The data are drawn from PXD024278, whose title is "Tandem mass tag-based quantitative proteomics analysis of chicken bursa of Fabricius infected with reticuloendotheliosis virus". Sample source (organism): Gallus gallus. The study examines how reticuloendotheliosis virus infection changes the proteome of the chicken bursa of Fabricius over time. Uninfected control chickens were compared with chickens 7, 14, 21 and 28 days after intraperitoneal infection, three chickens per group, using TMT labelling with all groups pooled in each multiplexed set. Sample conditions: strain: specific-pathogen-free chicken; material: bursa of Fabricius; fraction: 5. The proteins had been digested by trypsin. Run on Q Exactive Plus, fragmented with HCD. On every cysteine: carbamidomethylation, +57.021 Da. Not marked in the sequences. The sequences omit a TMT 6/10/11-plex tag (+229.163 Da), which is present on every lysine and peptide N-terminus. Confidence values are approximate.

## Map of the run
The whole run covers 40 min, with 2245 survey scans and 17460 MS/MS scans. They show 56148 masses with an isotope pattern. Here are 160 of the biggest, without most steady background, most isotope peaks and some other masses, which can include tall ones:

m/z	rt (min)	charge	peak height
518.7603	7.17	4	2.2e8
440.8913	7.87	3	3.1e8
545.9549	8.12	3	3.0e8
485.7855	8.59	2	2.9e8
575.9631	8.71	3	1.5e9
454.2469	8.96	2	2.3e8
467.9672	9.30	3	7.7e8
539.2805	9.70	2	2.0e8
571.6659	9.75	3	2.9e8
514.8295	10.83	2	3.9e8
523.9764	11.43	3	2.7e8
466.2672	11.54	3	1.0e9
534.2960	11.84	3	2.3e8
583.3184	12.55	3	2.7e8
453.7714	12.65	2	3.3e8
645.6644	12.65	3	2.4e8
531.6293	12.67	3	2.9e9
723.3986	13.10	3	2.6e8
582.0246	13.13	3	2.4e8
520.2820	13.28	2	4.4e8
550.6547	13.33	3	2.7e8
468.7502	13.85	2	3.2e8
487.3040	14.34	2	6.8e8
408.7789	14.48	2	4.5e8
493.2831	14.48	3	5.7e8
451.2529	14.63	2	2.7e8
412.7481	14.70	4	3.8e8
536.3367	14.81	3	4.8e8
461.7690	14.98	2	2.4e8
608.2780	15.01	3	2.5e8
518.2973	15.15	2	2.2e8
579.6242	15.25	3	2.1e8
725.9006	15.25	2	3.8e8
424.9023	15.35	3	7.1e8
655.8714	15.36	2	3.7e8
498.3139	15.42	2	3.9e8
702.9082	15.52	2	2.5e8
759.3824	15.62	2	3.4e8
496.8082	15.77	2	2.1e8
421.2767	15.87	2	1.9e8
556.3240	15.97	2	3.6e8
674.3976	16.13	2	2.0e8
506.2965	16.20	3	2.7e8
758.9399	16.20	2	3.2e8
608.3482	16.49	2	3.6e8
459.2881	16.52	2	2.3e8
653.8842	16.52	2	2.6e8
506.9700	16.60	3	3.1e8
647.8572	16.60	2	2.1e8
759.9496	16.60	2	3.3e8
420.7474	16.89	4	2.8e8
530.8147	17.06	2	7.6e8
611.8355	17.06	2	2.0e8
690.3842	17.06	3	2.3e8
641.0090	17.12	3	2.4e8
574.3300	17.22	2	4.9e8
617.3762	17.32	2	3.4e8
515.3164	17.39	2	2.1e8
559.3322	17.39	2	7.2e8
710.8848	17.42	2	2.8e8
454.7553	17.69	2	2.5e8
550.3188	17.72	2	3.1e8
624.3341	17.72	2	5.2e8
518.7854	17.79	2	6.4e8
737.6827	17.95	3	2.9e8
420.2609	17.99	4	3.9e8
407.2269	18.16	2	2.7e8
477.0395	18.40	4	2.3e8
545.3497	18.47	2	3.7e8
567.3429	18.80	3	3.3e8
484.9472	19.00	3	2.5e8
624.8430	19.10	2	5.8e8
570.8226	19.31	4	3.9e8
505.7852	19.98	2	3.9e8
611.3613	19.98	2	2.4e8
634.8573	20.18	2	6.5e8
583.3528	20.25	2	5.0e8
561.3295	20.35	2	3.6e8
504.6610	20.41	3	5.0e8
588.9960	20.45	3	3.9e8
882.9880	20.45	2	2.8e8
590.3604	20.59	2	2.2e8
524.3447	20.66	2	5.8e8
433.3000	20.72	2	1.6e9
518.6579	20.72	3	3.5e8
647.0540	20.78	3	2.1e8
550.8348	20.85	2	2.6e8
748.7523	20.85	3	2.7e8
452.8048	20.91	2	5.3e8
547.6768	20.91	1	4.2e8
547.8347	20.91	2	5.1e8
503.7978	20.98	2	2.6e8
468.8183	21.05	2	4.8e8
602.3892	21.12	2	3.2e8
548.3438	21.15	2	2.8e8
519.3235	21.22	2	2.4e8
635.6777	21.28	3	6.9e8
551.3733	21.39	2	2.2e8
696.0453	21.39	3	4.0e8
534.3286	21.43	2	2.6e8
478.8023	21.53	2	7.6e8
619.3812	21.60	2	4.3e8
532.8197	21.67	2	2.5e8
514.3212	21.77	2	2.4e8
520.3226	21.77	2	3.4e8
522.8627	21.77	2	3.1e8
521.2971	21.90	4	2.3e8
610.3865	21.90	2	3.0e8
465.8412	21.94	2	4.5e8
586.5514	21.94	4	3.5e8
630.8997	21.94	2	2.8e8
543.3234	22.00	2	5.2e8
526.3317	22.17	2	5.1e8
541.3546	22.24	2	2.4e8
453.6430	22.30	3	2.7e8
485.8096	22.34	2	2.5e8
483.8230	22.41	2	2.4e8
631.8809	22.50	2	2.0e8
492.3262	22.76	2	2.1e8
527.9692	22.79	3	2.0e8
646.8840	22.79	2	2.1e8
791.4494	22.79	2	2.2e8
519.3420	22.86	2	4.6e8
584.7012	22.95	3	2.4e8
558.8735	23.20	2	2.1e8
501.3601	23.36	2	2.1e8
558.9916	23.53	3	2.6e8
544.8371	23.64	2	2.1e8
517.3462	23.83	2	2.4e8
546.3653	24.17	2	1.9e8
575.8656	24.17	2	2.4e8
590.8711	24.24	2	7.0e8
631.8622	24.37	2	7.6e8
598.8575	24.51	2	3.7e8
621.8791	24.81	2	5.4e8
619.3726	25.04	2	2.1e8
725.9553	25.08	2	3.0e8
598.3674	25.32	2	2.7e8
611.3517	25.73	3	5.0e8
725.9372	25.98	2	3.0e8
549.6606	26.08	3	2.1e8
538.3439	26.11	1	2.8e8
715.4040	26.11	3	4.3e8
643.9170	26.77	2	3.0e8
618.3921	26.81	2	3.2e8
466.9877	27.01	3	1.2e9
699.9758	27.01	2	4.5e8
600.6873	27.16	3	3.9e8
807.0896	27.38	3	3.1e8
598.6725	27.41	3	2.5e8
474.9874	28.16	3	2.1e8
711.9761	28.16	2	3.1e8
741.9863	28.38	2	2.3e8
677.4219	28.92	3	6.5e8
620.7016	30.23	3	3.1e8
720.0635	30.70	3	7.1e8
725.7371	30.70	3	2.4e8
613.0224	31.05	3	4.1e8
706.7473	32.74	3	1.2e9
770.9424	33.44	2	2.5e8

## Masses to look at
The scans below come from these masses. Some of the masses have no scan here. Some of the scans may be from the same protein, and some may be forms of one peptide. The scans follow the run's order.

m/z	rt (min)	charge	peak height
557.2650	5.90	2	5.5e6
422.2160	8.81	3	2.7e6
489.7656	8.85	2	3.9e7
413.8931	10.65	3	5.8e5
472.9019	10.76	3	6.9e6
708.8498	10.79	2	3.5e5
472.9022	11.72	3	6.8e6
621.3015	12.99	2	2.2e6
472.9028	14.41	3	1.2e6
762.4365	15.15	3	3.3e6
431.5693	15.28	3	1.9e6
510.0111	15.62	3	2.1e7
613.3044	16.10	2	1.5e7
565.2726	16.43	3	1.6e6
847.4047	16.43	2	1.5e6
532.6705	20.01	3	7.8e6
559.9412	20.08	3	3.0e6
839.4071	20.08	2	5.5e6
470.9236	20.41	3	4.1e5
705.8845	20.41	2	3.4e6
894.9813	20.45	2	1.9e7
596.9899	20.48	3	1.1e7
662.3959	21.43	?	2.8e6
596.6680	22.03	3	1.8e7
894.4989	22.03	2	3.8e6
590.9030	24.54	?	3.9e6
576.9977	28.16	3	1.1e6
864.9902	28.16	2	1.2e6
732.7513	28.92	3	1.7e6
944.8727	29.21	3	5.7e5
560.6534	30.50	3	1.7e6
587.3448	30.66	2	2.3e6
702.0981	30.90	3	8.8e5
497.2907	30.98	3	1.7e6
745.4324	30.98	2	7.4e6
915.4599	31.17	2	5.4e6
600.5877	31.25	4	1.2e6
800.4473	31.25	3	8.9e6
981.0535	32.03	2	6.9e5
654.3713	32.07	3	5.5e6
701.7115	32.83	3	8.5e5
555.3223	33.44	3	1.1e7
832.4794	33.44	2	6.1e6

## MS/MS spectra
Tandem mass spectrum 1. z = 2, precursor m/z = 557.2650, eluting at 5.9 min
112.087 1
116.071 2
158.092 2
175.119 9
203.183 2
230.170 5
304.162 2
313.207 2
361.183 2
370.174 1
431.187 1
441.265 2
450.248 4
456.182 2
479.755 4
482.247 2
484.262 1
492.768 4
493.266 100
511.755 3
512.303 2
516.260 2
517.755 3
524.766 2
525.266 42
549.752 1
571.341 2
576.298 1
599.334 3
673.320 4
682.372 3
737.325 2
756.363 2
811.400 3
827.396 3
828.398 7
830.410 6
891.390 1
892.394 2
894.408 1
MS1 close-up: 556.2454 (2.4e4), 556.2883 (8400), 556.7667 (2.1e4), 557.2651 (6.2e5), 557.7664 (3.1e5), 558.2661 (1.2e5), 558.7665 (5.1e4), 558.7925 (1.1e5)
Annotated peaks: 175.119 y1+ +R; 304.162 y2+ +E; 737.325 y7+; 576.298 b4+; 158.092 y1-NH3+; 441.265 b3-CH4SO+; 512.303 b4-CH4SO+; 599.334 b5-CH4SO+; 525.266 p-CH4SO++; 112.087 Imm-R-NH3; 230.170 tag ion
Matches:
- M(ox)GAASM(ox)ER (confidence 75%)
From: Heterogeneous nuclear ribonucleoprotein M (HNRNPM, A0A8V1AIA0), if the peptide is right

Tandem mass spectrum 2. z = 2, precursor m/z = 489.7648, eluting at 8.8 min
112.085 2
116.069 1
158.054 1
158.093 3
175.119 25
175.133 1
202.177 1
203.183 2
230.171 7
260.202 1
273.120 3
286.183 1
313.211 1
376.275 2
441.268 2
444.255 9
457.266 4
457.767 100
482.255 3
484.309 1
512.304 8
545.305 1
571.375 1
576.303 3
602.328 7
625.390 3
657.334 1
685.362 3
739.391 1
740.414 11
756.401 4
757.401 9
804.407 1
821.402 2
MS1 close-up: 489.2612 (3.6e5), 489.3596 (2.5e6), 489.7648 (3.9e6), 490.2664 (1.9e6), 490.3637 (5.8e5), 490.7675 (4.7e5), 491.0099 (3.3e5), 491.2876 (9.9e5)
Annotated peaks: 175.119 y1+ +R; 545.305 y5+; 602.328 y6+ +G; 576.303 b4+; 804.407 b6+ +ID; 158.093 y1-NH3+; 273.120 y2-NH3+; 441.268 b3-CH4SO+; 512.304 b4-CH4SO+; 625.390 b5-CH4SO+; 740.414 b6-CH4SO+; 457.767 p-CH4SO++; 230.171 tag ion
Matches:
- M(ox)GAAIDR (confidence 99%)
From: Heterogeneous nuclear ribonucleoprotein M (HNRNPM, A0A8V1AIA0)

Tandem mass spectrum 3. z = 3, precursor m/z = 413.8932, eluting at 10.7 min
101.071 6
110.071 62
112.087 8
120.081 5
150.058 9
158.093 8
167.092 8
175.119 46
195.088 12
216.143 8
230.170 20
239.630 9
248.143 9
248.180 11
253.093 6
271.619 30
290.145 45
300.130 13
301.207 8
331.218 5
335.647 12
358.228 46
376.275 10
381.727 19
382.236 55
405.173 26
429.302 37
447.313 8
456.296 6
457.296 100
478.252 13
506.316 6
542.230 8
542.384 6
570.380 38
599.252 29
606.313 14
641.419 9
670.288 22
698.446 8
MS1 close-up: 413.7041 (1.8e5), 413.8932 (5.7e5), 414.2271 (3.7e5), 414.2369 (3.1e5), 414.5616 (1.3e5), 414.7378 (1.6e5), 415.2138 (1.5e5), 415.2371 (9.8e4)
Annotated peaks: 175.119 y1+ +R; 290.145 y2+ +N(deam); 405.173 y3+ +D; 542.230 y4+ +H; 271.619 y4++; 599.252 y5+ +G; 300.130 y5++; 670.288 y6+ +A; 335.647 y6++; 301.207 b1+ +A; 358.228 b2+ +G; 457.296 b3+ +V; 570.380 b4+ +L; 641.419 b5+ +A; 158.093 y1-NH3+; 429.302 a3+; 542.384 a4+; 167.092 internal GH-CO; 195.088 internal GH; 253.093 internal HD; 110.071 Imm-H; 112.087 Imm-R-NH3; 230.170 tag ion
Matches:
- AGVLAGHDN(deam)R (confidence 99%)
From: Uncharacterized protein (RCJMB04_8d24, Q5ZL15)

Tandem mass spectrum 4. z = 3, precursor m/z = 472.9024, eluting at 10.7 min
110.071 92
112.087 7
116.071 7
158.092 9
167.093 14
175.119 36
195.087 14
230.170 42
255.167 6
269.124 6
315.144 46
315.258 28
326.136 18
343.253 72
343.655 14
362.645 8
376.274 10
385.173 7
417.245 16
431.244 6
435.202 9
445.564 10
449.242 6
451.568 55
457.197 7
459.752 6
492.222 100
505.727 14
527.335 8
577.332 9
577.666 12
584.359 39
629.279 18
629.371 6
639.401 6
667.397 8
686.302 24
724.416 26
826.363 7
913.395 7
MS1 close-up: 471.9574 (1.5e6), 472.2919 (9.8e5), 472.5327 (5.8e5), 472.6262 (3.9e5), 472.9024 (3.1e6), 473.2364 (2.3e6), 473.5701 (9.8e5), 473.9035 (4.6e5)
Annotated peaks: 175.119 y1+ +R; 435.202 y3+ +ME; 492.222 y4+ +G; 629.279 y5+ +H; 315.144 y5++; 686.302 y6+ +G; 343.655 y6++; 343.253 b1+ +I; 527.335 b3+ +PS; 584.359 b4+ +G; 158.092 y1-NH3+; 826.363 y8-CH4SO+; 913.395 y9-CH4SO+; 667.397 b5-CH4SO+; 724.416 b6-CH4SO+; 315.258 a1+; 451.568 p-CH4SO+++; 167.093 internal GH-CO; 195.087 internal GH; 110.071 Imm-H; 112.087 Imm-R-NH3; 230.170 tag ion
Matches:
- IPSGM(ox)GHGMER (confidence 99%)
From: Heterogeneous nuclear ribonucleoprotein M (HNRNPM, A0A8V1AIA0)

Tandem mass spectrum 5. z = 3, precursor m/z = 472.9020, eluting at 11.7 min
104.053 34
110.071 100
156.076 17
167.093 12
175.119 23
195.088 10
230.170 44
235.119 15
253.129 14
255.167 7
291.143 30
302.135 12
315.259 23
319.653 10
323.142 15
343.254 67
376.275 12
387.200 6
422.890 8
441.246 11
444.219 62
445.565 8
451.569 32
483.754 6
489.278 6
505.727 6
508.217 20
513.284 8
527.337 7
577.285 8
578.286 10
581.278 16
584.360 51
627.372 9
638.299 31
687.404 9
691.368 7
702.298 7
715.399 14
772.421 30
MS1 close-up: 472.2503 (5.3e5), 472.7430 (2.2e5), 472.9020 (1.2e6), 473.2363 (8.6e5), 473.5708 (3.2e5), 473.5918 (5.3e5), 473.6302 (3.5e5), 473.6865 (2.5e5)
Same precursor as scan 4. A modification may sit on another residue here, which would move the fragments between the two sites. Recurring here: scan 4's b1+, b3+, b4+ and y1+.
Annotated peaks: 175.119 y1+ +R; 508.217 y4+ +GM(ox)E; 323.142 y5++ +H; 702.298 y6+ +G; 343.254 b1+ +I; 527.337 b3+ +PS; 584.360 b4+ +G; 715.399 b5+ +M; 772.421 b6+ +G; 483.754 b8++ +HG; 387.200 y3-CH4SO+; 444.219 y4-CH4SO+; 581.278 y5-CH4SO+; 291.143 y5-CH4SO++; 638.299 y6-CH4SO+; 315.259 a1+; 687.404 a5+; 451.569 p-CH4SO+++; 167.093 internal GH-CO; 195.088 internal GH; 104.053 Imm-M; 110.071 Imm-H; 230.170 tag ion
Matches:
- IPSGMGHGM(ox)ER (confidence 99%)
From: Heterogeneous nuclear ribonucleoprotein M (HNRNPM, A0A8V1AIA0)

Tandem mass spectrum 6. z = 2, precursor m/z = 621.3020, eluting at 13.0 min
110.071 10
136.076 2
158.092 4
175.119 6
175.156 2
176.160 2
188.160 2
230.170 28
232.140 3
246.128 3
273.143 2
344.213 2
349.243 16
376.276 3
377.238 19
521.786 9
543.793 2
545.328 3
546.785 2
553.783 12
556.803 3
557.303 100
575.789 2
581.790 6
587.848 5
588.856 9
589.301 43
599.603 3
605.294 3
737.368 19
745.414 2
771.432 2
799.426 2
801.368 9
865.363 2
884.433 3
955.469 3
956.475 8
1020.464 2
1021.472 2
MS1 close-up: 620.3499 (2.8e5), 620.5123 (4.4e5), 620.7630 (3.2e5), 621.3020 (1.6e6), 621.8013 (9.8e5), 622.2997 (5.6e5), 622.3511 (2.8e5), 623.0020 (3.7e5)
Annotated peaks: 175.119 y1+ +R; 232.140 y2+ +G; 865.363 y8+; 377.238 b1+ +F; 545.328 b3+ +PA; 158.092 y1-NH3+; 801.368 y8-CH4SO+; 799.426 b6-CH4SO+; 349.243 a1+; 589.301 p-CH4SO++; 230.170 tag ion
Matches:
- FPAGM(ox)NM(ox)GR (confidence 90%)
From: Heterogeneous nuclear ribonucleoprotein M (HNRNPM, A0A8V1AIA0)

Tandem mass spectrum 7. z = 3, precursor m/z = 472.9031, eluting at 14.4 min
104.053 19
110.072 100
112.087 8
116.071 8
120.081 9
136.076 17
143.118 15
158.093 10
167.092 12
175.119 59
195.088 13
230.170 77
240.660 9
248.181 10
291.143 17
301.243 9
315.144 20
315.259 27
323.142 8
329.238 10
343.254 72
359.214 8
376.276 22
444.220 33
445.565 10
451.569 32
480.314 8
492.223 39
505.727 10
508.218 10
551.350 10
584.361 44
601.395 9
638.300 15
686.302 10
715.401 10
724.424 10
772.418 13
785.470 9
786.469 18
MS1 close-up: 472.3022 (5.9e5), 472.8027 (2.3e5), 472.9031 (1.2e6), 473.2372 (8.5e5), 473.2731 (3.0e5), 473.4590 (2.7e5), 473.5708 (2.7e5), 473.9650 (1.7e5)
Same precursor as scan 4, but 4 min later. Shared peaks include scan 4's b1+, b4+, y1+, y4+, y5++ and y6+.
Annotated peaks: 175.119 y1+ +R; 492.223 y4+ +GME; 315.144 y5++ +H; 686.302 y6+ +G; 343.254 b1+ +I; 584.361 b4+ +PSG; 158.093 y1-NH3+; 315.259 a1+; 451.569 p-CH4SO+++; 167.092 internal GH-CO; 195.088 internal GH; 104.053 Imm-M; 110.072 Imm-H; 112.087 Imm-R-NH3; 230.170 tag ion
Matches:
- IPSGM(ox)GHGMER (confidence 55%)
- IPSGMGHGM(ox)ER (confidence 40%)
The doubt is over which residue is modified.
From: Heterogeneous nuclear ribonucleoprotein M (HNRNPM, A0A8V1AIA0)

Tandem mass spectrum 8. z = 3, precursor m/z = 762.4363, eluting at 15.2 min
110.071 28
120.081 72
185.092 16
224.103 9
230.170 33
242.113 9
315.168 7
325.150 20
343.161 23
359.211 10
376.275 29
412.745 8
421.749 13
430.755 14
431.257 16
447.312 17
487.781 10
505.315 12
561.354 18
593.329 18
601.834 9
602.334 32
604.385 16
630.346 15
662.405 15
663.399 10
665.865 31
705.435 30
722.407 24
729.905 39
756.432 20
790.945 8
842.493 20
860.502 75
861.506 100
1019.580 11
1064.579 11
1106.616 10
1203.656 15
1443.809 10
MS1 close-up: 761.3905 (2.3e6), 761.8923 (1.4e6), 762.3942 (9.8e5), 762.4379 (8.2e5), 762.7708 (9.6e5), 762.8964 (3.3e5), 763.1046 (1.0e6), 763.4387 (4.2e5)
Annotated peaks: no ion series assigned
Matches: none found

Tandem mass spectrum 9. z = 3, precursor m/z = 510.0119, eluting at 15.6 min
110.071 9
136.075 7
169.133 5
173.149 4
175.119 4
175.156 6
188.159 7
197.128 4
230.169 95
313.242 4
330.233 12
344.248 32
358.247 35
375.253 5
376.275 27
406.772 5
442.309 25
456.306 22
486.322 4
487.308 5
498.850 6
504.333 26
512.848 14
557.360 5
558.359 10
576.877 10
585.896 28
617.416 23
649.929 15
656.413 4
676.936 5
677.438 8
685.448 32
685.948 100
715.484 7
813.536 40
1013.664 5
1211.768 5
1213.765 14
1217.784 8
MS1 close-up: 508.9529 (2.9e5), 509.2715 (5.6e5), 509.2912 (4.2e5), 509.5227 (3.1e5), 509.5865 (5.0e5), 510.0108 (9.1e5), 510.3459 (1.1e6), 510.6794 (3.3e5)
Annotated peaks: 376.275 y1+ +K; 504.333 y2+ +Q; 617.416 y3+ +L; 813.536 y5+ +PV; 585.896 y6++ +K; 715.484 b2+ +QK; 358.247 b2++; 406.772 b3++ +P; 456.306 b4++ +V; 512.848 b5++ +L; 576.877 b6++ +Q; 486.322 y2-H2O+; 487.308 y2-NH3+; 330.233 a1+; 230.169 tag ion
Matches:
- QKPVLQK (confidence 99%)
From: 2-oxoglutarate dehydrogenase complex component E1 (OGDH, A0A8V0Z715)

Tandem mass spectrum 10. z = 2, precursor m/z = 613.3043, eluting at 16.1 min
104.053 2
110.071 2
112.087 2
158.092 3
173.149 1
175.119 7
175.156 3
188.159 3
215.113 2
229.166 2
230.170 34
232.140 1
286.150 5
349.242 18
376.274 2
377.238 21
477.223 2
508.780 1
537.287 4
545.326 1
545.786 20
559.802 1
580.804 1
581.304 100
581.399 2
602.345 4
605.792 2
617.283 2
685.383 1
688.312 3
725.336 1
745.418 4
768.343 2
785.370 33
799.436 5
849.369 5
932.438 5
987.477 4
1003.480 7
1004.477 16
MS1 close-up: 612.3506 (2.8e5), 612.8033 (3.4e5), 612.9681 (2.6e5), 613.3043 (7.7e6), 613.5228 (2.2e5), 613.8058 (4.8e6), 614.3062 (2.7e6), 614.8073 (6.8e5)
Relative to scan 6, this peptide measures about 16.00 Da lighter. Recurring here: scan 6's b1+, b3+, y1+ and y2+. Moved by the same mass: that scan's y8+ to 849.369.
Annotated peaks: 175.119 y1+ +R; 232.140 y2+ +G; 477.223 y4+ +NM; 849.369 y8+; 377.238 b1+ +F; 545.326 b3+ +PA; 602.345 b4+ +G; 158.092 y1-NH3+; 215.113 y2-NH3+; 617.283 y6-CH4SO+; 785.370 y8-CH4SO+; 685.383 b5-CH4SO+; 349.242 a1+; 581.304 p-CH4SO++; 104.053 Imm-M; 112.087 Imm-R-NH3; 230.170 tag ion
Matches:
- FPAGM(ox)NMGR (confidence 95%)
From: Heterogeneous nuclear ribonucleoprotein M (HNRNPM, A0A8V1AIA0)

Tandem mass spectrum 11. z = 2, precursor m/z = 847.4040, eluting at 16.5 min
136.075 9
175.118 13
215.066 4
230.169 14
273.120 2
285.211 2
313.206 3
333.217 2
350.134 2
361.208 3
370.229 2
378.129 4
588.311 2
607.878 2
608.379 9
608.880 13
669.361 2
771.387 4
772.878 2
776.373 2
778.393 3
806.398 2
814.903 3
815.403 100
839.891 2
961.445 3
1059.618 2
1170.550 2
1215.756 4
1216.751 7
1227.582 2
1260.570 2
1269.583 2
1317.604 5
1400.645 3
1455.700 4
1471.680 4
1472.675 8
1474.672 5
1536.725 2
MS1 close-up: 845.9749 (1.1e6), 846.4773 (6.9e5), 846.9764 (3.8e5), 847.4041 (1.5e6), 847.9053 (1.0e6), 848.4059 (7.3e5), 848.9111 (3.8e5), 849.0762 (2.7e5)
Annotated peaks: 175.118 y1+ +R; 588.311 y6+; 776.373 y8+ +GM; 961.445 y10+ +GQ; 1260.570 y13+ +PAM; 1317.604 y14+ +G; 273.120 y2-NH3+; 370.229 b2-CH4SO+; 669.361 b5-CH4SO+; 1227.582 b12-CH4SO+; 1455.700 b14-CH4SO+; 815.403 p-CH4SO++; 230.169 tag ion
Matches:
- M(ox)GPAMGQGMGAGIDR (confidence 85%)
From: Heterogeneous nuclear ribonucleoprotein M (HNRNPM, A0A8V1AIA0)

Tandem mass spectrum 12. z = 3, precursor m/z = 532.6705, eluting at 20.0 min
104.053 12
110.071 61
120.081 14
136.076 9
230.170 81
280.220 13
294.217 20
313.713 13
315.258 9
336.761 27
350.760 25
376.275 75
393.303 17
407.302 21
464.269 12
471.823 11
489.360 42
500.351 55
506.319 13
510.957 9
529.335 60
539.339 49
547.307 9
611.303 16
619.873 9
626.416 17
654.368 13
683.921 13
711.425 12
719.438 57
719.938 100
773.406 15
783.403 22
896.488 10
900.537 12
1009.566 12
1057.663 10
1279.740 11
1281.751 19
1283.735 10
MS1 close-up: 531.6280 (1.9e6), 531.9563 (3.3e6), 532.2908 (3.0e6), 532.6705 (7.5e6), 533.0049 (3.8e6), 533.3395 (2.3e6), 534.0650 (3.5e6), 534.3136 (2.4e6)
Annotated peaks: 376.275 y1+ +K; 539.339 y2+ +Y; 654.368 y3+ +D; 783.403 y4+ +E; 896.488 y5+ +L; 1009.566 y6+ +L; 294.217 b1++ +K; 350.760 b2++ +L; 407.302 b3++ +L; 471.823 b4++ +E; 1057.663 b5+ +D; 529.335 b5++; 136.076 Imm-Y; 230.170 tag ion
Matches:
- KLLEDYK (confidence 99%)
From: Bifunctional arginine demethylase and lysyl-hydroxylase JMJD6 (JMJD6, Q5ZMK5)

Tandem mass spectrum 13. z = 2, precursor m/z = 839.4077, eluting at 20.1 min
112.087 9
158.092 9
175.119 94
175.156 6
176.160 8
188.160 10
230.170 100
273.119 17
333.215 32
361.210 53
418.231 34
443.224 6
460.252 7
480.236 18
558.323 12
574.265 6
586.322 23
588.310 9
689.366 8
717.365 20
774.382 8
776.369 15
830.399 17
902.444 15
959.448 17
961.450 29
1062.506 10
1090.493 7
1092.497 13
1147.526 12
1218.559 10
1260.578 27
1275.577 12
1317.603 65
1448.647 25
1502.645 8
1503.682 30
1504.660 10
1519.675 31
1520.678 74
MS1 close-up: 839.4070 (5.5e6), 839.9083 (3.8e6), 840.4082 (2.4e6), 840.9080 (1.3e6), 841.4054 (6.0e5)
Against scan 11, this peptide measures about 15.99 Da lighter. Recurring here: scan 11's y1+, y6+, y8+, y10+, y13+ and y14+.
Annotated peaks: 175.119 y1+ +R; 460.252 y4+ +GID; 588.310 y6+ +GA; 776.369 y8+ +GM; 961.450 y10+ +GQ; 1092.497 y11+ +M; 1260.578 y13+ +PA; 1317.603 y14+ +G; 361.210 b1+ +M; 418.231 b2+ +G; 586.322 b4+ +PA; 717.365 b5+ +M; 774.382 b6+ +G; 902.444 b7+ +Q; 959.448 b8+ +G; 1090.493 b9+ +M; 1147.526 b10+ +G; 1218.559 b11+ +A; 1275.577 b12+ +G; 1503.682 b14+ +ID; 158.092 y1-NH3+; 273.119 y2-NH3+; 443.224 y4-NH3+; 333.215 a1+; 558.323 a4+; 689.366 a5+; 1062.506 a9+; 830.399 p-H2O++; 112.087 Imm-R-NH3; 230.170 tag ion
Matches:
- MGPAMGQGMGAGIDR (confidence 99%)
From: Heterogeneous nuclear ribonucleoprotein M (HNRNPM, A0A8V1AIA0)

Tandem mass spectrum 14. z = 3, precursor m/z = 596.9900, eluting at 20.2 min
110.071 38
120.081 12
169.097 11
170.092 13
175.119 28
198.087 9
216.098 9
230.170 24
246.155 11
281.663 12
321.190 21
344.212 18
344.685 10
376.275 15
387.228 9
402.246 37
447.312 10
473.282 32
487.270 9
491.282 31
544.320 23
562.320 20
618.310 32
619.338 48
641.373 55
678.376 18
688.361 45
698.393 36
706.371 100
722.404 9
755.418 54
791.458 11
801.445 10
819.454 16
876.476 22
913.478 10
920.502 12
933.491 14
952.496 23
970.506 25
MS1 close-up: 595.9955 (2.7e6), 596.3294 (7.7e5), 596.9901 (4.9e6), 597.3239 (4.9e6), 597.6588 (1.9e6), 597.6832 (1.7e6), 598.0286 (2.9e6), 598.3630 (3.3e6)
Annotated peaks: 175.119 y1+ +R; 246.155 y2+ +A; 402.246 y4+ +GV; 473.282 y5+ +A; 544.320 y6+ +A; 641.373 y7+ +P; 321.190 y7++; 698.393 y8+ +G; 755.418 y9+ +G; 913.478 y11+ +GT; 970.506 y12+ +G; 344.212 b1+ +N; 491.282 b2+ +F; 562.320 b3+ +A; 619.338 b4+ +G; 706.371 b5+ +S; 819.454 b6+ +L; 876.476 b7+ +G; 933.491 b8+ +G; 952.496 y12-H2O+; 688.361 b5-H2O+; 801.445 b6-H2O+; 678.376 a5+; 791.458 a6+; 169.097 internal PA; 198.087 internal AGS-H2O; 216.098 internal AGS; 120.081 Imm-F; 230.170 tag ion
Matches:
- NFAGSLGGTGGPAAGVAR (confidence 99%)
From: Heterogeneous nuclear ribonucleoprotein M (HNRNPM, A0A8V1AIA0)

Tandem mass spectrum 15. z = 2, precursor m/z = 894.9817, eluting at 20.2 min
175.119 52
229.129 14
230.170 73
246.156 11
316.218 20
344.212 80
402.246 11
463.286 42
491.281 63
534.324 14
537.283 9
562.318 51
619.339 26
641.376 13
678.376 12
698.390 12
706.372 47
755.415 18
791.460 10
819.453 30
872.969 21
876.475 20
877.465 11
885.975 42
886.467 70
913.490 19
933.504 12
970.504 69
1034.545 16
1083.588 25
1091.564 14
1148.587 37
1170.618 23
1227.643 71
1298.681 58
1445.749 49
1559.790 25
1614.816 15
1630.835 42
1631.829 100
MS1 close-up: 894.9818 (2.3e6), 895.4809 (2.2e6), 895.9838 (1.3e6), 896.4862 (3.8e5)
Same neutral mass as scan 14, in a different charge state and at about the same time. The peaks in common include scan 14's y1+, y2+, y4+, y7+, y8+, y9+, y11+ and y12+.
Annotated peaks: 175.119 y1+ +R; 246.156 y2+ +A; 402.246 y4+ +GV; 641.376 y7+ +PAA; 698.390 y8+ +G; 755.415 y9+ +G; 913.490 y11+ +GT; 970.504 y12+ +G; 1083.588 y13+ +L; 1170.618 y14+ +S; 1227.643 y15+ +G; 1298.681 y16+ +A; 1445.749 y17+ +F; 344.212 b1+ +N; 491.281 b2+ +F; 562.318 b3+ +A; 619.339 b4+ +G; 706.372 b5+ +S; 819.453 b6+ +L; 876.475 b7+ +G; 933.504 b8+ +G; 1034.545 b9+ +T; 1091.564 b10+ +G; 1148.587 b11+ +G; 229.129 y2-NH3+; 316.218 a1+; 463.286 a2+; 534.324 a3+; 678.376 a5+; 791.460 a6+; 885.975 p-H2O++; 886.467 p-NH3++; 230.170 tag ion
Matches:
- NFAGSLGGTGGPAAGVAR (confidence 99%)
From: Heterogeneous nuclear ribonucleoprotein M (HNRNPM, A0A8V1AIA0)

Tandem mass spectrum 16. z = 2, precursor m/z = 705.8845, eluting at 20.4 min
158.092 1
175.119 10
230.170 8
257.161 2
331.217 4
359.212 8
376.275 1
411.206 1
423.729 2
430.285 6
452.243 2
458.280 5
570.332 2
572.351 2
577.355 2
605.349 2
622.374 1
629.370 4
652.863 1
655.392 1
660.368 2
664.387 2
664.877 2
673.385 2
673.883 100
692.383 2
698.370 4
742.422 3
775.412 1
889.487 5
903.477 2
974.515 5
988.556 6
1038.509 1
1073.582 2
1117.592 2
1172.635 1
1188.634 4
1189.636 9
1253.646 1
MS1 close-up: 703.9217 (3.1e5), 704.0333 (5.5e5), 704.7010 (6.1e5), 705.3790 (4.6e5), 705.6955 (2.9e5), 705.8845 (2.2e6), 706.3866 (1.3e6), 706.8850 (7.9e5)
Annotated peaks: 175.119 y1+ +R; 572.351 y6+; 359.212 b1+ +E; 458.280 b2+ +V; 605.349 b3+ +F; 692.383 b4+ +S; 1038.509 b8+; 158.092 y1-NH3+; 257.161 y2-NH3+; 742.422 y8-CH4SO+; 889.487 y9-CH4SO+; 988.556 y10-CH4SO+; 775.412 b5-CH4SO+; 903.477 b7-CH4SO+; 974.515 b8-CH4SO+; 1073.582 b9-CH4SO+; 331.217 a1+; 430.285 a2+; 577.355 a3+; 664.387 a4+; 673.883 p-CH4SO++; 230.170 tag ion
Matches:
- EVFSM(ox)AGAVVR (confidence 99%)
From: Heterogeneous nuclear ribonucleoprotein M (HNRNPM, A0A8V1AIA0)

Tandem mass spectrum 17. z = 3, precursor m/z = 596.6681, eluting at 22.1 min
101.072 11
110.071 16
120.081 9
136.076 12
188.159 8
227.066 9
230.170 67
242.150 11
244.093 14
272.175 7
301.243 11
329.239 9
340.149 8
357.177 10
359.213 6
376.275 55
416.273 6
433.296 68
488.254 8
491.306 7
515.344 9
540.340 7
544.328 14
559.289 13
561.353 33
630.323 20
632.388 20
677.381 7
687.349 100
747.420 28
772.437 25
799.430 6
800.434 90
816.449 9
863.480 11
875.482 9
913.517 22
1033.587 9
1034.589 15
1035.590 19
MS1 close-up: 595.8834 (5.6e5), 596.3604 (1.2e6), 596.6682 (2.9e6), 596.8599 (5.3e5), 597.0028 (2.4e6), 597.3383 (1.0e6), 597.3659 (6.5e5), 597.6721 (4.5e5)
Annotated peaks: 376.275 y1+ +K; 433.296 y2+ +G; 561.353 y3+ +Q; 632.388 y4+ +A; 747.420 y5+ +D; 875.482 y6+ +Q; 359.213 b1+ +E; 488.254 b2+ +E; 559.289 b3+ +A; 630.323 b4+ +A; 687.349 b5+ +G; 800.434 b6+ +L; 913.517 b7+ +L; 416.273 y2-NH3+; 544.328 y3-NH3+; 772.437 a6+; 242.150 internal LQ; 244.093 internal QD; 357.177 internal LQD; 101.072 Imm-Q; 230.170 tag ion
Matches:
- EEAAGLLQDAQGK (confidence 99%)
From: Laminin, beta 2 (laminin S) (LAMB2, A0A8V0ZKB2)

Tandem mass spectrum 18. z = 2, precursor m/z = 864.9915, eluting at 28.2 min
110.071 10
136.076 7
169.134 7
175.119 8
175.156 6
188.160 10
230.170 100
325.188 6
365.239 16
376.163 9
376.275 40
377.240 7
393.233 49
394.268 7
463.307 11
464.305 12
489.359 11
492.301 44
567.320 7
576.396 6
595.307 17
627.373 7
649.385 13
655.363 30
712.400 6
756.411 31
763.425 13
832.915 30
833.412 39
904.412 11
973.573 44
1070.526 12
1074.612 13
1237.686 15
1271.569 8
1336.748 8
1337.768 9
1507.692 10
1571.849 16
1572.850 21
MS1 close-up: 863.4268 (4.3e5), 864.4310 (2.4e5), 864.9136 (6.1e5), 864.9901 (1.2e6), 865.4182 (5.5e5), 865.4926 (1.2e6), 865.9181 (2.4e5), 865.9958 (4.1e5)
Annotated peaks: 376.275 y1+ +K; 489.359 y2+ +L; 649.385 y3+ +C; 763.425 y4+ +N; 973.573 y6+ +PL; 1074.612 y7+ +T; 1237.686 y8+ +Y; 1336.748 y9+ +V; 393.233 b1+ +Y; 492.301 b2+ +V; 655.363 b3+ +Y; 756.411 b4+ +T; 365.239 a1+; 464.305 a2+; 627.373 a3+; 325.188 internal PLN; 136.076 Imm-Y; 230.170 tag ion
Matches:
- YVYTPLNCLK (confidence 99%)
From: Protection of telomeres protein 1 (POT1, P62597)

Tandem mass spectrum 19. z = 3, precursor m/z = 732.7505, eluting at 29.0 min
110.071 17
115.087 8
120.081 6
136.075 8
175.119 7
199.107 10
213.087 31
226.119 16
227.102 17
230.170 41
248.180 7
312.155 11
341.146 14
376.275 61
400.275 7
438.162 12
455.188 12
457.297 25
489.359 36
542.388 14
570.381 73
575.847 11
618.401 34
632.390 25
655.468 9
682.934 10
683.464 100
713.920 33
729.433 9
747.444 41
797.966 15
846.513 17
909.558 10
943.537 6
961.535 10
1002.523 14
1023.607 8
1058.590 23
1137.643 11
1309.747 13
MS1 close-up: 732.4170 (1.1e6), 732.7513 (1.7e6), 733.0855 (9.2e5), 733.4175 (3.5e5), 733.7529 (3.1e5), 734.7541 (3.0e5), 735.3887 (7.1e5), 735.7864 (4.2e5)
Annotated peaks: 376.275 y1+ +K; 489.359 y2+ +L; 618.401 y3+ +E; 747.444 y4+ +E; 846.513 y5+ +V; 961.535 y6+ +D; 1058.590 y7+ +P; 400.275 b2+ +GI; 457.297 b3+ +G; 570.381 b4+ +I; 683.464 b5+ +L; 909.558 b7+ +PE; 1023.607 b8+ +N; 1137.643 b9+ +N; 729.433 y4-H2O+; 943.537 y6-H2O+; 542.388 a4+; 655.468 a5+; 199.107 internal PE-CO; 213.087 internal PD; 227.102 internal PE; 312.155 internal PDV; 341.146 internal PEN; 455.188 internal PENN; 230.170 tag ion
Matches:
- GIGILPENNPDVEELK via the M+1 peak (confidence 99%)
From: Protection of telomeres protein 1 (POT1, P62597)

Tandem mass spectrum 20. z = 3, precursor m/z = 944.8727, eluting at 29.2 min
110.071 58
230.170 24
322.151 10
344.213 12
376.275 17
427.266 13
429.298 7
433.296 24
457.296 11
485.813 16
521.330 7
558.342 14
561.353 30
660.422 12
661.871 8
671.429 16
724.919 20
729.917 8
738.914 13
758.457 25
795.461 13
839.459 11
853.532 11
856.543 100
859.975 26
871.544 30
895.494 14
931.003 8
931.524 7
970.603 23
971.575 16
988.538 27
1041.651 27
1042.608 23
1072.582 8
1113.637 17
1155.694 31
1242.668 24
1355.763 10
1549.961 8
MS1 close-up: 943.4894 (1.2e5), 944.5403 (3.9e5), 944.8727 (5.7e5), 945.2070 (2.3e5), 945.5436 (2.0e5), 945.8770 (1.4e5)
Annotated peaks: 376.275 y1+ +K; 433.296 y2+ +G; 561.353 y3+ +Q; 660.422 y4+ +V; 856.543 y6+ +PV; 971.575 y7+ +D; 1042.608 y8+ +A; 1113.637 y9+ +A; 1242.668 y10+ +E; 1355.763 y11+ +L; 344.213 b1+ +N; 457.296 b2+ +I; 558.342 b3+ +T; 671.429 b4+ +L; 758.457 b5+ +S; 871.544 b6+ +L; 970.603 b7+ +V; 1041.651 b8+ +A; 1155.694 b9+ +N; 738.914 b12++ +PSH; 795.461 b13++ +L; 859.975 b14++ +E; 895.494 b15++ +A; 988.538 b17++ +AD; 1072.582 y19-NH3++; 853.532 b6-H2O+; 729.917 b12-H2O++; 429.298 a2+; 322.151 internal PSH; 110.071 Imm-H; 230.170 tag ion
Matches:
- NITLSLVANPSHLEAADPVVQGK via the M+1 peak (confidence 99%)
From: 2-oxoglutarate dehydrogenase complex component E1 (OGDH, A0A8V0Z715)

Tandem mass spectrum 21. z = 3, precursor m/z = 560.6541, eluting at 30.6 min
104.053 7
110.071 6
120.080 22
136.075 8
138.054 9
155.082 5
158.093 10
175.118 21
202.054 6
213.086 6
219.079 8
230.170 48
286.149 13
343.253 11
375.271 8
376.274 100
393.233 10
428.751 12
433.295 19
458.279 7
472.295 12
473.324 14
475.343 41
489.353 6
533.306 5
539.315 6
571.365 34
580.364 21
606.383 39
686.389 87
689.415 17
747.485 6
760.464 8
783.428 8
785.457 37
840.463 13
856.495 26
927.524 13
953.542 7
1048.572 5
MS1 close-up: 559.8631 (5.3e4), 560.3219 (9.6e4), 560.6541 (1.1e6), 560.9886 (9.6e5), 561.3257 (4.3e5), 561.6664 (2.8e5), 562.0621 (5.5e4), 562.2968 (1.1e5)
Annotated peaks: 376.274 y1+ +K; 475.343 y2+ +V; 606.383 y3+ +M; 458.279 b2+ +EV; 571.365 b3+ +L; 686.389 b4+ +D; 785.457 b5+ +V; 856.495 b6+ +A; 927.524 b7+ +A; 689.415 y4-CH4SO+; 539.315 p-CH4SO+++; 219.079 internal AM(ox); 104.053 Imm-M; 230.170 tag ion
Matches:
- EVLDVAAM(ox)MVK (confidence 95%)
From: Methionine aminopeptidase 1 (METAP1, Q5ZIM5)

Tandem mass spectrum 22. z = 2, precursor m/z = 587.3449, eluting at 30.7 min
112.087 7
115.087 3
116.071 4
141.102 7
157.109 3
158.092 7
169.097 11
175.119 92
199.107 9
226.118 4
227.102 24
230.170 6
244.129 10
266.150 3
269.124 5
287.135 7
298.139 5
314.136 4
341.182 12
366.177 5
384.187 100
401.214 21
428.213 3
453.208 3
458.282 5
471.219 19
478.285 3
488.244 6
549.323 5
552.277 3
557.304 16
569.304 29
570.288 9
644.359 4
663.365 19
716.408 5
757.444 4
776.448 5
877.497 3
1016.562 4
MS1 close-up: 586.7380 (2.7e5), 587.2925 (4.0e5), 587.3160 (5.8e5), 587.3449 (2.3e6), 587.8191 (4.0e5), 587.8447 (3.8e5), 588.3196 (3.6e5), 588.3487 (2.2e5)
Annotated peaks: 175.119 y1+ +R; 716.408 y5+; 458.282 b2+ +LD; 644.359 b3+ +W; 757.444 b4+ +L; 157.109 y1-H2O+; 158.092 y1-NH3+; 287.135 y2-NH3+; 112.087 Imm-R-NH3; 230.170 tag ion
Matches:
- LDWLIER (confidence 95%)
From: SH3KBP1 binding protein 1 (A0A8V0Y0A2)

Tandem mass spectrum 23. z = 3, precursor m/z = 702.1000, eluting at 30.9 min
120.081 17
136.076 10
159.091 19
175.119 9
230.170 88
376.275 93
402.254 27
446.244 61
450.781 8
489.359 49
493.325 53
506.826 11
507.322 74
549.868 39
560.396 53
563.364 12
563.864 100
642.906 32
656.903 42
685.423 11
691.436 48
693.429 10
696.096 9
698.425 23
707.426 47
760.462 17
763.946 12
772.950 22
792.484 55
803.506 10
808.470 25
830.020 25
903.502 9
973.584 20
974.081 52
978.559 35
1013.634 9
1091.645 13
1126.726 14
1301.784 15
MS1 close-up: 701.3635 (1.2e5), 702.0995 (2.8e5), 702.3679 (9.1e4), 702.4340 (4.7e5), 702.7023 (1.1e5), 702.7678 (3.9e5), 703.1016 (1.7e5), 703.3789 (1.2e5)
Annotated peaks: 376.275 y1+ +K; 489.359 y2+ +I; 560.396 y3+ +A; 691.436 y4+ +M; 792.484 y5+ +T; 978.559 y6+ +W; 1091.645 y7+ +L; 1301.784 y9+ +PL; 830.020 y10++ +K; 446.244 b2+ +TD; 803.506 b3+ +K; 402.254 b3++; 450.781 b4++ +P; 1013.634 b5+ +L; 507.322 b5++; 1126.726 b6+ +L; 563.864 b6++; 656.903 b7++ +W; 707.426 b8++ +T; 772.950 b9++ +M; 808.470 b10++ +A; 698.425 b8-H2O++; 763.946 b9-H2O++; 696.096 p-H2O+++; 159.091 Imm-W; 230.170 tag ion
Matches:
- TDKPLLWTMAIK (confidence 99%)
From: Thiamine pyrophosphokinase (TPK1, A0A8V0Y1L6)

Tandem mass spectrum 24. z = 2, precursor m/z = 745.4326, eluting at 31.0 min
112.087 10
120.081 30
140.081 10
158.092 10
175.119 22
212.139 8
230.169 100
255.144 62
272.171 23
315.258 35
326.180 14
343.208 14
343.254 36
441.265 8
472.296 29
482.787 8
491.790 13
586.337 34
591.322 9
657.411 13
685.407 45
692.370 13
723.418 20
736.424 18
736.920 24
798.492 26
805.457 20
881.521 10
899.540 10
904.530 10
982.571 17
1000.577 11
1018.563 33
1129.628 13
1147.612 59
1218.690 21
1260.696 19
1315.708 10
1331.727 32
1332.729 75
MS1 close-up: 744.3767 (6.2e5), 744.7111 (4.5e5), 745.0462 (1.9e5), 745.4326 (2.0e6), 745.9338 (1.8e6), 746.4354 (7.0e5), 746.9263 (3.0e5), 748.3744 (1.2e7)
Annotated peaks: 175.119 y1+ +R; 272.171 y2+ +P; 343.208 y3+ +A; 591.322 y5+ +TF; 692.370 y6+ +T; 805.457 y7+ +L; 904.530 y8+ +V; 1018.563 y9+ +N; 1147.612 y10+ +E; 343.254 b1+ +I; 472.296 b2+ +E; 586.337 b3+ +N; 685.407 b4+ +V; 798.492 b5+ +L; 899.540 b6+ +T; 1000.577 b7+ +T; 1218.690 b9+ +FA; 158.092 y1-NH3+; 255.144 y2-NH3+; 326.180 y3-NH3+; 881.521 b6-H2O+; 982.571 b7-H2O+; 1129.628 b8-H2O+; 315.258 a1+; 657.411 a4+; 736.424 p-H2O++; 736.920 p-NH3++; 112.087 Imm-R-NH3; 120.081 Imm-F; 230.169 tag ion
Matches:
- IENVLTTFAPR (confidence 99%)
From: Laminin, beta 2 (laminin S) (LAMB2, A0A8V0ZKB2)

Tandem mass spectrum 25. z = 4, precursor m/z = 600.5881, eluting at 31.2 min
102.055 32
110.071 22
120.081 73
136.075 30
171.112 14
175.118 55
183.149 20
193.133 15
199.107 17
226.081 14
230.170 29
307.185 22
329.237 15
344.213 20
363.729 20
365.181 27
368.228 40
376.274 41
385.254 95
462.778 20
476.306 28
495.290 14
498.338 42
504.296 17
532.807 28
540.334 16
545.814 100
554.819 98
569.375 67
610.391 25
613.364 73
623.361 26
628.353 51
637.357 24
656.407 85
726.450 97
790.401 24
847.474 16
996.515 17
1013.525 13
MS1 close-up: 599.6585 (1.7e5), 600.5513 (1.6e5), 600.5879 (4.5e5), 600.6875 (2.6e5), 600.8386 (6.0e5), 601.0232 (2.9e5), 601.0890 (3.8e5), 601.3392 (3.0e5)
Annotated peaks: 175.118 y1+ +R; 385.254 y3+ +PL; 193.133 y3++; 498.338 y4+ +L; 569.375 y5+ +A; 656.407 y6+ +S; 1013.525 y10+; 329.237 b1+ +V; 476.306 b2+ +F; 613.364 b3+ +H; 307.185 b3++; 726.450 b4+ +L; 363.729 b4++; 462.778 b6++ +PT; 637.357 b9++ +TTF; 368.228 y3-NH3+; 996.515 y10-NH3+; 504.296 b7-H2O++; 554.819 b8-H2O++; 628.353 b9-H2O++; 171.112 internal IG; 199.107 internal PT; 102.055 Imm-E; 110.071 Imm-H; 120.081 Imm-F; 230.170 tag ion
Matches:
- VFHLPTTTFIGGNESALPLR (confidence 99%)
From: 2-oxoglutarate dehydrogenase complex component E1 (OGDH, A0A8V0Z715)

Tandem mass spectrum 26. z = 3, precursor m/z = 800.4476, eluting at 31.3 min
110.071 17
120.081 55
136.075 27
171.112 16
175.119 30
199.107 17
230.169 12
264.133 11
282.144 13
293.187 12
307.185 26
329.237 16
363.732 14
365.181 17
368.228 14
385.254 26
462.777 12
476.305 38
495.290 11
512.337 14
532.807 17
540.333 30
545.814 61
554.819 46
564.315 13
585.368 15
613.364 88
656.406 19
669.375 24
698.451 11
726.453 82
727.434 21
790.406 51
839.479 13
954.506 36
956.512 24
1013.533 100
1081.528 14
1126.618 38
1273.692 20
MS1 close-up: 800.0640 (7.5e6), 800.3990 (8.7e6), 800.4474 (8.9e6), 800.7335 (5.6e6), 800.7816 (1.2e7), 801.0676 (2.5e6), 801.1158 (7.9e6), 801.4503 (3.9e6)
The same neutral mass as scan 25, in a different charge state and at about the same time. Shared peaks include scan 25's b3+, b3++, b4+, b6++, y1+, y3+, y6+ and y10+.
Annotated peaks: 175.119 y1+ +R; 385.254 y3+ +PL; 656.406 y6+ +SAL; 956.512 y9+ +GNE; 1013.533 y10+ +G; 1126.618 y11+ +I; 329.237 b1+ +V; 476.305 b2+ +F; 613.364 b3+ +H; 307.185 b3++; 726.453 b4+ +L; 462.777 b6++ +PT; 368.228 y3-NH3+; 554.819 b8-H2O++; 585.368 a3+; 698.451 a4+; 171.112 internal IG; 199.107 internal PT; 110.071 Imm-H; 120.081 Imm-F; 230.169 tag ion
Matches:
- VFHLPTTTFIGGNESALPLR (confidence 99%)
From: 2-oxoglutarate dehydrogenase complex component E1 (OGDH, A0A8V0Z715)
Probably co-isolated: GGPVEGLDFSEYQPELFER, charge 3, m/z 800.06; its peaks: 540.333 b4+; 564.315 y4+; 669.375 b5+; 790.406 y6+; 839.479 b7+; 954.506 b8+; 1081.528 y8+

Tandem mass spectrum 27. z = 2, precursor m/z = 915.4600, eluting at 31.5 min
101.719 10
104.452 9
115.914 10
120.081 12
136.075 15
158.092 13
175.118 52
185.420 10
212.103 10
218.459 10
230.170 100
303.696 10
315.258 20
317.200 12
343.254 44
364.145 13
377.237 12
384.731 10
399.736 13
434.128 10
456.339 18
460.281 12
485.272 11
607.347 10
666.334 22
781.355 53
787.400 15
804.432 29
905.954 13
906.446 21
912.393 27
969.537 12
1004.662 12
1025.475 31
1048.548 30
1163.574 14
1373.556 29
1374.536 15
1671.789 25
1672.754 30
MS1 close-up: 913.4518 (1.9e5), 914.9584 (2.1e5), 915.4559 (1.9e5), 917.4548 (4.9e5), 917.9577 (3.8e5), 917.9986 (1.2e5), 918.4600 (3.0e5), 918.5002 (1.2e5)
Annotated peaks: 175.118 y1+ +R; 804.432 y7+; 1048.548 y9+ +ML; 1163.574 y10+ +D; 317.200 b1+ +S; 666.334 b4+ +SFD; 781.355 b5+ +D; 912.393 b6+ +M; 1025.475 b7+ +L; 158.092 y1-NH3+; 787.400 y7-NH3+; 905.954 p-H2O++; 906.446 p-NH3++; 120.081 Imm-F; 230.170 tag ion
Matches:
- SSFDDMLPGTNFLR via the M+1 peak (confidence 90%)
From: 2-oxoglutarate dehydrogenase complex component E1 (OGDH, A0A8V0Z715)

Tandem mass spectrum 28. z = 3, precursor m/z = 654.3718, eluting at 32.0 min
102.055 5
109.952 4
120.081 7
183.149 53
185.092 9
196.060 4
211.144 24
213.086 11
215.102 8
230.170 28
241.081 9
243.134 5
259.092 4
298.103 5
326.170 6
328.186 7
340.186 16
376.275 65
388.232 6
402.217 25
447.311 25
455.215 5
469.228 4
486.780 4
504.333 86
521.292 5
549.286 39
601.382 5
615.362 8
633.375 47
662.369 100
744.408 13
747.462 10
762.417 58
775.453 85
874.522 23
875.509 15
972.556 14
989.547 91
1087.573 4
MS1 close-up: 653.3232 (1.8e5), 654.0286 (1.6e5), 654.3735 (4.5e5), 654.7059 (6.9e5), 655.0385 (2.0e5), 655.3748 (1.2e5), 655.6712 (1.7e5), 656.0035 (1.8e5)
Annotated peaks: 376.275 y1+ +K; 447.311 y2+ +A; 504.333 y3+ +G; 633.375 y4+ +E; 762.417 y5+ +E; 875.509 y6+ +I; 972.556 y7+ +P; 486.780 y7++; 1087.573 y8+ +D; 402.217 b2+ +GD; 549.286 b3+ +F; 662.369 b4+ +L; 775.453 b5+ +L; 874.522 b6+ +V; 989.547 b7+ +D; 615.362 y4-H2O+; 744.408 y5-H2O+; 521.292 a3+; 747.462 a5+; 183.149 internal PI-CO; 185.092 internal DP-CO; 211.144 internal PI; 213.086 internal DP; 215.102 internal VD; 241.081 internal EE-H2O; 243.134 internal IE; 259.092 internal EE; 326.170 internal DPI; 328.186 internal LVD; 340.186 internal PIE; 455.215 internal DPIE; 469.228 internal PIEE; 102.055 Imm-E; 120.081 Imm-F; 230.170 tag ion
Matches:
- GDFLLVDPIEEGAK (confidence 99%)
From: Probable RNA-binding protein EIF1AD (eif1ad, Q6K1L7)

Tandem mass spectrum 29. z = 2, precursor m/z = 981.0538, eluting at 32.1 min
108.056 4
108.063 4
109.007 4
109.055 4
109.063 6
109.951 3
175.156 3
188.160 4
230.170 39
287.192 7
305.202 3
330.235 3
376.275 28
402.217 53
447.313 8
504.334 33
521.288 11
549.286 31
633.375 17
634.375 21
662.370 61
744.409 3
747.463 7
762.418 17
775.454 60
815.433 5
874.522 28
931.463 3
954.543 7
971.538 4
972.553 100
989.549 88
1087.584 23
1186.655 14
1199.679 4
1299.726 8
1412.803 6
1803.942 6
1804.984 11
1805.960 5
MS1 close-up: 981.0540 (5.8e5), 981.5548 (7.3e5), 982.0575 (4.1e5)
Same neutral mass as scan 28, in a different charge state and at about the same time. Shared peaks include that scan's b7+, y1+, y2+, y3+, y4+, y5+, y7+ and y8+.
Annotated peaks: 376.275 y1+ +K; 447.313 y2+ +A; 504.334 y3+ +G; 633.375 y4+ +E; 762.418 y5+ +E; 972.553 y7+ +PI; 1087.584 y8+ +D; 1186.655 y9+ +V; 1299.726 y10+ +L; 1412.803 y11+ +L; 287.192 b1+ +G; 402.217 b2+ +D; 549.286 b3+ +F; 662.370 b4+ +L; 775.454 b5+ +L; 874.522 b6+ +V; 989.549 b7+ +D; 1199.679 b9+ +PI; 744.409 y5-H2O+; 954.543 y7-H2O+; 971.538 b7-H2O+; 521.288 a3+; 634.375 a4+; 747.463 a5+; 230.170 tag ion
Matches:
- GDFLLVDPIEEGAK (confidence 99%)
From: Probable RNA-binding protein EIF1AD (eif1ad, Q6K1L7)

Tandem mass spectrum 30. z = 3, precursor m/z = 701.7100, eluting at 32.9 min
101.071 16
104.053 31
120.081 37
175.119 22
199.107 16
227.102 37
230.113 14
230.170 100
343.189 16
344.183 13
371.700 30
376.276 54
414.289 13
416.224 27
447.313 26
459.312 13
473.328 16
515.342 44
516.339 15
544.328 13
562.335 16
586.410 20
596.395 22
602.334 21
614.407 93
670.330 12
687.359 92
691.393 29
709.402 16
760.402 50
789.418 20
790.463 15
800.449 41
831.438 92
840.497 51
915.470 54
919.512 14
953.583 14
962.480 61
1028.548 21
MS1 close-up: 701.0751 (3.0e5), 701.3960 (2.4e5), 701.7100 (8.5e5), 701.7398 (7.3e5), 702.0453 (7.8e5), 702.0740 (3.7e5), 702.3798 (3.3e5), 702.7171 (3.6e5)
Annotated peaks: 175.119 y1+ +R; 687.359 y6+; 344.183 y6++; 800.449 y7+ +L; 915.470 y8+ +D; 1028.548 y9+ +L; 602.334 b4+; 760.402 b6+ +TG; 831.438 b7+ +A; 962.480 b8+ +M; 670.330 y6-NH3+; 230.113 internal TGA; 104.053 Imm-M; 230.170 tag ion
Matches:
- ESGVTGAMLLDLPACALR (confidence 99%)
From: Deoxynucleoside triphosphate triphosphohydrolase SAMHD1 (SAMHD1, Q5ZJL9)

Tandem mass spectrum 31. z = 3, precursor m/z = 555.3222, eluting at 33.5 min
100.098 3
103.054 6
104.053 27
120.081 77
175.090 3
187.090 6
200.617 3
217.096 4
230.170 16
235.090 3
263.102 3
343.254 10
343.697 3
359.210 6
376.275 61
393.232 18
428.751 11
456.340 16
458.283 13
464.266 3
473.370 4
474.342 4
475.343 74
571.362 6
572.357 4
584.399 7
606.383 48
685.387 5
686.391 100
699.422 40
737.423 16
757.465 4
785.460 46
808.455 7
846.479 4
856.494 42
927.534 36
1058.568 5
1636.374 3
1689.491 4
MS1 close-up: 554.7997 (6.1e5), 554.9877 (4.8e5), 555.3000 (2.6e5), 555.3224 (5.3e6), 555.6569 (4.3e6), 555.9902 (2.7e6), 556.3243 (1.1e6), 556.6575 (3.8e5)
Against scan 21, this peptide measures about 16.00 Da lighter. The peaks in common include scan 21's b3+, b4+, b5+, b6+, b7+, y1+, y2+ and y3+.
Annotated peaks: 376.275 y1+ +K; 475.343 y2+ +V; 606.383 y3+ +M; 737.423 y4+ +M; 808.455 y5+ +A; 359.210 b1+ +E; 458.283 b2+ +V; 571.362 b3+ +L; 686.391 b4+ +D; 785.460 b5+ +V; 856.494 b6+ +A; 927.534 b7+ +A; 1058.568 b8+ +M; 757.465 a5+; 104.053 Imm-M; 230.170 tag ion
Matches:
- EVLDVAAMMVK (confidence 99%)
From: Methionine aminopeptidase 1 (METAP1, Q5ZIM5)

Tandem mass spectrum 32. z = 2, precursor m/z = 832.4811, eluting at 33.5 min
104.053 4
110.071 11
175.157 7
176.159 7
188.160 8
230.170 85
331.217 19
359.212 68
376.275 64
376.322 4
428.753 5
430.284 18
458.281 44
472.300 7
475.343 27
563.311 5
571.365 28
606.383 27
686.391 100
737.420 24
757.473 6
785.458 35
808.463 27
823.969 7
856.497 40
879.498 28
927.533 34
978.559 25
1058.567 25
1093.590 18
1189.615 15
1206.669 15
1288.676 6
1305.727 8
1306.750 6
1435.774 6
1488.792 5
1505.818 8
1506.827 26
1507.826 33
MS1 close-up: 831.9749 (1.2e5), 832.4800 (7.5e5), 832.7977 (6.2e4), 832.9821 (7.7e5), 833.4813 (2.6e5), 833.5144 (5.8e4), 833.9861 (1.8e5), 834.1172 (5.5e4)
Same neutral mass as scan 31, in a different charge state and at about the same time. Shared peaks include scan 31's b6+, b7+, b8+, y1+, y2+, y3+, y4+ and y5+.
Annotated peaks: 376.275 y1+ +K; 475.343 y2+ +V; 606.383 y3+ +M; 737.420 y4+ +M; 808.463 y5+ +A; 879.498 y6+ +A; 978.559 y7+ +V; 1093.590 y8+ +D; 1206.669 y9+ +L; 359.212 b1+ +E; 458.281 b2+ +V; 571.365 b3+ +L; 686.391 b4+ +D; 785.458 b5+ +V; 856.497 b6+ +A; 927.533 b7+ +A; 1058.567 b8+ +M; 1189.615 b9+ +M; 1288.676 b10+ +V; 331.217 a1+; 430.284 a2+; 823.969 p-NH3++; 104.053 Imm-M; 230.170 tag ion
Matches:
- EVLDVAAMMVK (confidence 99%)
From: Methionine aminopeptidase 1 (METAP1, Q5ZIM5)

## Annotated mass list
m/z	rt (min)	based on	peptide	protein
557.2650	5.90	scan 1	M(ox)GAASM(ox)ER (uncertain)	HNRNPM, if the peptide is right
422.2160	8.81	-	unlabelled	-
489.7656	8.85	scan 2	M(ox)GAAIDR	HNRNPM
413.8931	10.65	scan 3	AGVLAGHDN(deam)R	Uncharacterized protein (Q5ZL15)
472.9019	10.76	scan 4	IPSGM(ox)GHGMER	HNRNPM
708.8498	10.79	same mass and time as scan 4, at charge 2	IPSGM(ox)GHGMER	HNRNPM
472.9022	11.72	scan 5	IPSGMGHGM(ox)ER	HNRNPM
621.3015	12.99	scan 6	FPAGM(ox)NM(ox)GR	HNRNPM
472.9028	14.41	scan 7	IPSGM(ox)GHGMER (site uncertain)	HNRNPM
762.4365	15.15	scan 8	unlabelled	-
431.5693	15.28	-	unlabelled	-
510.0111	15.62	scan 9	QKPVLQK	OGDH
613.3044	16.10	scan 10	FPAGM(ox)NMGR	HNRNPM
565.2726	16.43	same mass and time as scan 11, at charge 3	M(ox)GPAMGQGMGAGIDR	HNRNPM
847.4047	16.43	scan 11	M(ox)GPAMGQGMGAGIDR	HNRNPM
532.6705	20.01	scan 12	KLLEDYK	JMJD6
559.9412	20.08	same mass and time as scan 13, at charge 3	MGPAMGQGMGAGIDR	HNRNPM
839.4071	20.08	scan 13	MGPAMGQGMGAGIDR	HNRNPM
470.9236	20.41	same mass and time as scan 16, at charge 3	EVFSM(ox)AGAVVR	HNRNPM
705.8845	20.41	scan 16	EVFSM(ox)AGAVVR	HNRNPM
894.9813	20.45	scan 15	NFAGSLGGTGGPAAGVAR	HNRNPM
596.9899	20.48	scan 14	NFAGSLGGTGGPAAGVAR	HNRNPM
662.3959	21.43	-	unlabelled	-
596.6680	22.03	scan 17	EEAAGLLQDAQGK	LAMB2
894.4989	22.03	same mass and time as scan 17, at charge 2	EEAAGLLQDAQGK	LAMB2
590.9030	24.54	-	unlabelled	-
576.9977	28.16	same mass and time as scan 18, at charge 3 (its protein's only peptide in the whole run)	YVYTPLNCLK	POT1 (rests on one peptide)
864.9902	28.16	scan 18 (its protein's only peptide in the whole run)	YVYTPLNCLK	POT1 (rests on one peptide)
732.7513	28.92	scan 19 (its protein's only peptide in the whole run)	GIGILPENNPDVEELK via the M+1 peak	POT1 (rests on one peptide)
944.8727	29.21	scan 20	NITLSLVANPSHLEAADPVVQGK via the M+1 peak	OGDH
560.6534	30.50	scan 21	EVLDVAAM(ox)MVK	METAP1
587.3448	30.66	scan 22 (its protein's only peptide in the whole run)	LDWLIER	SH3KBP1 binding protein 1 (A0A8V0Y0A2) (rests on one peptide)
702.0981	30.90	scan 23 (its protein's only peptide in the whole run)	TDKPLLWTMAIK	TPK1 (rests on one peptide)
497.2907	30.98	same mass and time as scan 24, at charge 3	IENVLTTFAPR	LAMB2
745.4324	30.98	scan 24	IENVLTTFAPR	LAMB2
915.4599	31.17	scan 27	SSFDDMLPGTNFLR via the M+1 peak	OGDH
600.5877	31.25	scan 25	VFHLPTTTFIGGNESALPLR	OGDH
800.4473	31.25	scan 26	VFHLPTTTFIGGNESALPLR	OGDH
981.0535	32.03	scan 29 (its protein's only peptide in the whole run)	GDFLLVDPIEEGAK	eif1ad (rests on one peptide)
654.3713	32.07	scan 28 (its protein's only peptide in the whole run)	GDFLLVDPIEEGAK	eif1ad (rests on one peptide)
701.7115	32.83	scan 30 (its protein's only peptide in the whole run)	ESGVTGAMLLDLPACALR	SAMHD1 (rests on one peptide)
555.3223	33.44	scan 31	EVLDVAAMMVK	METAP1
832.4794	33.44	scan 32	EVLDVAAMMVK	METAP1

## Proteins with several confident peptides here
- Scans 2, 4, 5, 6, 7, 10, 11, 13, 14, 15 and 16: 6 peptides of Heterogeneous nuclear ribonucleoprotein M (HNRNPM, A0A8V1AIA0). These scans cover residues 257-267, 397-405, 467-477, 546-552, 638-652 and 675-692 of its 772 residues. Scan 1 may belong here too.
- Scans 9, 20, 25, 26 and 27: 4 peptides of 2-oxoglutarate dehydrogenase complex component E1 (OGDH, A0A8V0Z715). These scans cover residues 184-203, 364-386, 532-538 and 867-880 of its 1020 residues.
- Scans 17 and 24: 2 peptides of Laminin, beta 2 (laminin S) (LAMB2, A0A8V0ZKB2). These scans cover residues 108-118 and 1730-1742 of its 1792 residues.
- Scans 18 and 19: 2 peptides of Protection of telomeres protein 1 (POT1, P62597). These scans cover residues 153-162 and 417-432 of its 778 residues.